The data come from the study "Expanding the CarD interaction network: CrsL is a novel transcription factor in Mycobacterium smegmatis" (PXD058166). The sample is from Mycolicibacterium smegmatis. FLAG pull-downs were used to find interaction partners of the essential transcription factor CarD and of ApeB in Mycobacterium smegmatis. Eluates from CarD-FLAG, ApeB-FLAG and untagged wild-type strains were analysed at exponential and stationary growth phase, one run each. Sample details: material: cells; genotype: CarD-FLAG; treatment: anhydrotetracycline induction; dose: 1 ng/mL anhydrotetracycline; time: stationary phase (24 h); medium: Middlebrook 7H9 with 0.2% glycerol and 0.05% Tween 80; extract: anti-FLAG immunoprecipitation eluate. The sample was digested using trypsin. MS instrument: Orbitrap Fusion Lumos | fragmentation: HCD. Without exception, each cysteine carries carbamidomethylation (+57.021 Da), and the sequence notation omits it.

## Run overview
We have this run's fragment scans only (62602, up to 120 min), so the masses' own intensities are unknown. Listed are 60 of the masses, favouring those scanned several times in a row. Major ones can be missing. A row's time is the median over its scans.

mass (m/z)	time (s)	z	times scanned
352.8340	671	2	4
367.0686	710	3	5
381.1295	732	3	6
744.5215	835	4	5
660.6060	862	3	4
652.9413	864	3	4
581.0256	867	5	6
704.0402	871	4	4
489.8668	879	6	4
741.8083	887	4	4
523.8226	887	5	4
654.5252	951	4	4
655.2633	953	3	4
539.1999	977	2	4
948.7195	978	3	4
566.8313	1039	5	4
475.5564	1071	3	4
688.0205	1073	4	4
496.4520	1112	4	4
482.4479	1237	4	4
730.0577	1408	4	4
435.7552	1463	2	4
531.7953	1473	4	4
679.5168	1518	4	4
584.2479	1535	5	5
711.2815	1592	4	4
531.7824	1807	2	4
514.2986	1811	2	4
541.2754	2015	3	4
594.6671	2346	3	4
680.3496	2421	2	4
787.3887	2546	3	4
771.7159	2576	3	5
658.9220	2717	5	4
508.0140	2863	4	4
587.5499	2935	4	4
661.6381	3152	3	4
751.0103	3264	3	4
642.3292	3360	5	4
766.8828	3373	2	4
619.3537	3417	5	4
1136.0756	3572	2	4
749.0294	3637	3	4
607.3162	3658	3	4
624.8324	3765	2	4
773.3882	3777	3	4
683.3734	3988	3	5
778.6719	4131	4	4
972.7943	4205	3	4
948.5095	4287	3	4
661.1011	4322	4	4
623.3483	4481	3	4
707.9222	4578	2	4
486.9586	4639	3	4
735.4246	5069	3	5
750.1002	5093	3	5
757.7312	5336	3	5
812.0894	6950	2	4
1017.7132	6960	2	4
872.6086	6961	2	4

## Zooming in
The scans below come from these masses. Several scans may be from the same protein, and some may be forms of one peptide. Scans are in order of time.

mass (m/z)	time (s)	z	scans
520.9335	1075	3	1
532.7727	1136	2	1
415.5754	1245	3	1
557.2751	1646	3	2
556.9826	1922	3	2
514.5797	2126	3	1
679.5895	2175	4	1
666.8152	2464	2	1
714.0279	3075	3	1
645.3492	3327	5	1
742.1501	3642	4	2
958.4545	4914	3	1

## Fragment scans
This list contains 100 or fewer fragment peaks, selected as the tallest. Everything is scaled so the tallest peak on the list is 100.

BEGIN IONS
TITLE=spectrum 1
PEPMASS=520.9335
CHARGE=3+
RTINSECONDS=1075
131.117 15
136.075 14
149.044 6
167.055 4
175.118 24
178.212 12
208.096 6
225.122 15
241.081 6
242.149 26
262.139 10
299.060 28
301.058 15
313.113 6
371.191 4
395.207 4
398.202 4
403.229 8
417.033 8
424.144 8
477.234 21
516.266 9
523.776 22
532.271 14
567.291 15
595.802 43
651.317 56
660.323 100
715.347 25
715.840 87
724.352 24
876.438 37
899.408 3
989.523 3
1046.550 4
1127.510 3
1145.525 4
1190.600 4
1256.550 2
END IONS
Leading candidate: IQEGSGLSKEEIDR
Conf.: 99%
From: Chaperone protein DnaK (dnaK, A0QQC8)
Fragment ions: 175.118 y1, 403.229 y3, 532.271 y4, 395.207 y6(2+), 876.438 y7, 989.523 y8, 1046.550 y9, 523.776 y9(2+), 567.291 y10(2+), 1190.600 y11, 595.802 y11(2+), 660.323 y12(2+), 724.352 y13(2+), 242.149 b2, 371.191 b3, 651.317 y12-H2O(2+), 715.347 y13-H2O(2+), 715.840 y13-NH3(2+), 225.122 b2-NH3

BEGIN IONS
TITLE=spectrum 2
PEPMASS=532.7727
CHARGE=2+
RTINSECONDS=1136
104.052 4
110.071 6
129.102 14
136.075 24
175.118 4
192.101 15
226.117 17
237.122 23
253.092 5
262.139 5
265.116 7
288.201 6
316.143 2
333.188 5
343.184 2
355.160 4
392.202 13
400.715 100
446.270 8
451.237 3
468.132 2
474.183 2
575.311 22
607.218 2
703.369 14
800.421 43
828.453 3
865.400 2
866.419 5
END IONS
Leading candidate: YTPQEISAR
Conf.: 99%
From: Chaperone protein DnaK (dnaK, A0QQC8)
Fragment ions: 175.118 y1, 333.188 y3, 446.270 y4, 575.311 y5, 703.369 y6, 800.421 y7, 400.715 y7(2+), 451.237 y8(2+), 265.116 b2, 343.184 y6-H2O(2+), 392.202 y7-NH3(2+), 237.122 a2, 226.117 int. PQ, 355.160 int. PQE, 136.075 imm. Y

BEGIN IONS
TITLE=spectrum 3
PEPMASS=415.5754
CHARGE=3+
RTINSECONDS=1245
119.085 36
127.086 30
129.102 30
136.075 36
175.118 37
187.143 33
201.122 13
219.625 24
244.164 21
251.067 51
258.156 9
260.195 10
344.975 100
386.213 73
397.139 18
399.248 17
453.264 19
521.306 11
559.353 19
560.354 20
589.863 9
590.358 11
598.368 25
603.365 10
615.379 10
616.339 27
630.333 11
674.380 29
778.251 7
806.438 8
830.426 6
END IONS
Leading candidate: TRQPFQQVIK
Conf.: 99%
From: Chaperone protein DnaK (dnaK, A0QQC8)
Fragment ions: 260.195 y2, 244.164 y4(2+), 615.379 y5, 258.156 b2, 386.213 b3, 630.333 b5, 129.102 y1-H2O

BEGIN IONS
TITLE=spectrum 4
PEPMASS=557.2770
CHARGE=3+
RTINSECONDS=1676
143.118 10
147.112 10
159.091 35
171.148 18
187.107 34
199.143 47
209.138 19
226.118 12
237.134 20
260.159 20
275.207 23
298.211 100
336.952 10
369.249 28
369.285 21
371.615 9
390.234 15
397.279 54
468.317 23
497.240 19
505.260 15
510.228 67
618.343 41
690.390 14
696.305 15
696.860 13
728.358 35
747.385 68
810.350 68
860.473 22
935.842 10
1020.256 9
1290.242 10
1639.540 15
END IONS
Leading candidate: HVGTDWNIEIDDKK
Conf.: 99%
From: Chaperone protein DnaK (dnaK, A0QQC8)
Fragment ions: 147.112 y1, 275.207 y2, 390.234 y3, 505.260 y4, 618.343 y5, 747.385 y6, 860.473 y7, 237.134 b2, 510.228 b5, 696.305 b6, 810.350 b7, 187.107 y3-NH3(2+), 209.138 a2, 159.091 imm. W

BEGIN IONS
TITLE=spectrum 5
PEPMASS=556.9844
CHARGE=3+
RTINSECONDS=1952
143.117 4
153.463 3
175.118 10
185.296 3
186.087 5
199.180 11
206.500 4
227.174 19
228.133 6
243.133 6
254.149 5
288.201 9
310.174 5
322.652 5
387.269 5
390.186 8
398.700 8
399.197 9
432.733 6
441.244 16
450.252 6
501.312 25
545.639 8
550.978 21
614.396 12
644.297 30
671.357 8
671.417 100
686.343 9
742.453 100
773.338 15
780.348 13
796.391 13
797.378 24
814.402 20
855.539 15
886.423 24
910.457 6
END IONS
Leading candidate: QATKEAGQIAGLNVLR
Conf.: 99%
From: Chaperone protein DnaK (dnaK, A0QQC8)
Fragment ions: 175.118 y1, 288.201 y2, 387.269 y3, 501.312 y4, 614.396 y5, 671.417 y6, 742.453 y7, 855.539 y8, 686.343 b7, 814.402 b8, 796.391 b8-H2O, 797.378 b8-NH3, 398.700 b8-H2O(2+), 910.457 b9-NH3, 550.978 p-H2O(3+), 186.087 int. GQ, 228.133 int. LN

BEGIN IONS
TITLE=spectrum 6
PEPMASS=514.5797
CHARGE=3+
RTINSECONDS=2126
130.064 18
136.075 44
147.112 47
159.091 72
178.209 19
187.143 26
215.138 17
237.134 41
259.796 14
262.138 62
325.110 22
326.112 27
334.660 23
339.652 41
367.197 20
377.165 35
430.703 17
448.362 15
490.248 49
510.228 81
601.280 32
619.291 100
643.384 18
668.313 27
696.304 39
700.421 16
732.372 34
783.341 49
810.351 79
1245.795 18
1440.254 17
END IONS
Relative to scan 4, the neutral mass is about 128.09 Da lighter. Recurring here: that scan's b2, b5, b6, b7 and y1. Moved by the same mass: scan 4's y3 to 262.138 (y2 here), y4 to 377.165 (y3 here), y5 to 490.248 (y4 here), y6 to 619.291 (y5 here), y7 to 732.372 (y6 here).
Leading candidate: HVGTDWNIEIDDK
Conf.: 99%
From: Chaperone protein DnaK (dnaK, A0QQC8)
Fragment ions: 147.112 y1, 262.138 y2, 377.165 y3, 490.248 y4, 619.291 y5, 732.372 y6, 237.134 b2, 510.228 b5, 696.304 b6, 810.351 b7, 601.280 y5-H2O, 339.652 b6-H2O(2+), 668.313 a6, 159.091 imm. W

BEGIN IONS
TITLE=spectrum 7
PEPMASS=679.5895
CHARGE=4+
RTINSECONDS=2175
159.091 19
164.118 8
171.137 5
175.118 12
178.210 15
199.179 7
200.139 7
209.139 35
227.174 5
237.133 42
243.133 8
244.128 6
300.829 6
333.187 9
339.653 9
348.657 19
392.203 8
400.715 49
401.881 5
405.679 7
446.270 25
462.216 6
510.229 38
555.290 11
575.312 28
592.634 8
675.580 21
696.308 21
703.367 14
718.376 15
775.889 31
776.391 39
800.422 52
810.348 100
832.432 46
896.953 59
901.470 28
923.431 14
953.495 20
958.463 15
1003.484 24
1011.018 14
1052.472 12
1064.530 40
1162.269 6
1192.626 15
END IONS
Relative to scan 4, the neutral mass is about 1045.52 Da heavier. Recurring here: scan 4's b2, b5, b6 and b7. Moved by the same mass: scan 4's y1 to 1192.626 (y10 here).
Leading candidate: HVGTDWNIEIDDKKYTPQEISAR
Conf.: 99%
From: Chaperone protein DnaK (dnaK, A0QQC8)
Fragment ions: 175.118 y1, 333.187 y3, 446.270 y4, 575.312 y5, 703.367 y6, 800.422 y7, 400.715 y7(2+), 901.470 y8, 1064.530 y9, 1192.626 y10, 718.376 y12(2+), 775.889 y13(2+), 832.432 y14(2+), 555.290 y14(3+), 896.953 y15(2+), 953.495 y16(2+), 237.133 b2, 510.229 b5, 696.308 b6, 348.657 b6(2+), 810.348 b7, 405.679 b7(2+), 923.431 b8, 462.216 b8(2+), 1052.472 b9, 958.463 b16(2+), 392.203 y7-NH3(2+), 339.653 b6-H2O(2+), 209.139 a2, 243.133 int. IE, 244.128 int. DK, 159.091 imm. W, 776.391 y13(2+) M+1

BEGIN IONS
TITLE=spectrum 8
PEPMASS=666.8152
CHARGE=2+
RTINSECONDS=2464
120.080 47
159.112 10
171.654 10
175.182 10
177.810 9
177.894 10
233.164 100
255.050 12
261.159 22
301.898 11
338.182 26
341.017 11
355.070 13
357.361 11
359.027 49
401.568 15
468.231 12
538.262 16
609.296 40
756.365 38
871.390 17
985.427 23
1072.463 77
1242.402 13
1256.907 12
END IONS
Leading candidate: FLSNDFAAEYR
Conf.: 99%
From: Conserved MCE associated membrane protein (MSMEI_0140, I7G1A0)
Fragment ions: 338.182 y2, 538.262 y4, 609.296 y5, 756.365 y6, 871.390 y7, 985.427 y8, 1072.463 y9, 261.159 b2, 233.164 a2, 120.080 imm. F

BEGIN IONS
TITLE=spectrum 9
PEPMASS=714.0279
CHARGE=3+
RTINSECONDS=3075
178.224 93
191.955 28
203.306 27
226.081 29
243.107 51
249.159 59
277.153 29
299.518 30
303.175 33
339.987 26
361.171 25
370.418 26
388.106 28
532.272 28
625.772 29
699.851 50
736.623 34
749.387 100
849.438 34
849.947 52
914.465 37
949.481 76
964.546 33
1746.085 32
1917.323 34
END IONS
Leading candidate: NQAESLVYQTEKFVAEQR
Conf.: 90%
From: Chaperone protein DnaK (dnaK, A0QQC8)
Fragment ions: 303.175 y2, 749.387 y6, 699.851 y11(2+), 849.438 y14(2+), 949.481 y16(2+), 243.107 b2, 226.081 b2-NH3, 849.947 y14(2+) M+1

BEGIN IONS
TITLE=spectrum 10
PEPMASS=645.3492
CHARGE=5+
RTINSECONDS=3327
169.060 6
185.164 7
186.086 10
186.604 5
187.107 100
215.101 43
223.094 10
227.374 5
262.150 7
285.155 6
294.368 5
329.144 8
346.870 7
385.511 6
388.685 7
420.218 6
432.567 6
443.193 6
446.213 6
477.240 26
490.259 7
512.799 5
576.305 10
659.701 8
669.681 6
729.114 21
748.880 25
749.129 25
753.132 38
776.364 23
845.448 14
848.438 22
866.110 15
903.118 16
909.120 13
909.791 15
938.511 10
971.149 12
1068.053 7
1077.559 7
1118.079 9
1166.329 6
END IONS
Leading candidate: TRQPFQQVIKDAGISVSDIDHVVLVGGSTR
Conf.: 60%
From: Chaperone protein DnaK (dnaK, A0QQC8), if the peptide is right
Fragment ions: 420.218 y4, 477.240 y5, 576.305 y6, 512.799 y10(2+), 845.448 b23(3+)

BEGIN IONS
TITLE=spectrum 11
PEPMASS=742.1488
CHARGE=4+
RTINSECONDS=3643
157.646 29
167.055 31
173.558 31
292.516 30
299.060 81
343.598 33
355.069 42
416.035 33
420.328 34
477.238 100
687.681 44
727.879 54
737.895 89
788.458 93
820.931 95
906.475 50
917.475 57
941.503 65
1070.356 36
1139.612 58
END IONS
Leading candidate: QPFQQVIKDAGISVSDIDHVVLVGGSTR
Conf.: 60%
From: Chaperone protein DnaK (dnaK, A0QQC8), if the peptide is right
Fragment ions: 477.238 y5, 788.458 y8, 1139.612 y11, 727.879 y14(2+), 820.931 y16(2+), 941.503 y19(2+), 737.895 p-NH3(4+)

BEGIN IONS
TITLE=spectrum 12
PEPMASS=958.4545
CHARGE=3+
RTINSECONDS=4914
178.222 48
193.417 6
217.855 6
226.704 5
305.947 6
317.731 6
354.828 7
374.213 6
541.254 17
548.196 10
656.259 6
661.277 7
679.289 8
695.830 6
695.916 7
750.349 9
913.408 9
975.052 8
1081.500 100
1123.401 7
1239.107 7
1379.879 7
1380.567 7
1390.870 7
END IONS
Leading candidate: DAESYLGEDITDAVITVPAYFNDAQR
Conf.: 60%
From: Chaperone protein DnaK (dnaK, A0QQC8), if the peptide is right
Fragment ions: 374.213 y3, 750.349 y6, 913.408 y7, 1081.500 y9, 541.254 y9(2+), 679.289 b6, 1380.567 b13, 548.196 b5-H2O, 661.277 b6-H2O

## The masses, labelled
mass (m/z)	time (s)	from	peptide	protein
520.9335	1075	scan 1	IQEGSGLSKEEIDR	dnaK
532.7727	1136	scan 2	YTPQEISAR	dnaK
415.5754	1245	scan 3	TRQPFQQVIK	dnaK
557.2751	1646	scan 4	HVGTDWNIEIDDKK	dnaK
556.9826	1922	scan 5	QATKEAGQIAGLNVLR	dnaK
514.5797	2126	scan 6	HVGTDWNIEIDDK	dnaK
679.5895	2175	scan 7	HVGTDWNIEIDDKKYTPQEISAR	dnaK
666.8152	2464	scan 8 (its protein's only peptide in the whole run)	FLSNDFAAEYR	Conserved MCE associated membrane protein (I7G1A0) (rests on one peptide)
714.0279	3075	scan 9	NQAESLVYQTEKFVAEQR	dnaK
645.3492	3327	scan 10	TRQPFQQVIKDAGISVSDIDHVVLVGGSTR (uncertain)	dnaK, if the peptide is right
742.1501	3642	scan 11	QPFQQVIKDAGISVSDIDHVVLVGGSTR (uncertain)	dnaK, if the peptide is right
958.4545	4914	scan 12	DAESYLGEDITDAVITVPAYFNDAQR (uncertain)	dnaK, if the peptide is right

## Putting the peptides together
- Scans 1, 2, 3, 4, 5, 6, 7 and 9: 8 peptides of Chaperone protein DnaK (dnaK, A0QQC8). These scans cover residues 72-94, 128-143, 289-298, 475-488 and 511-528 of its 622 residues. Scans 10, 11 and 12 may belong here too.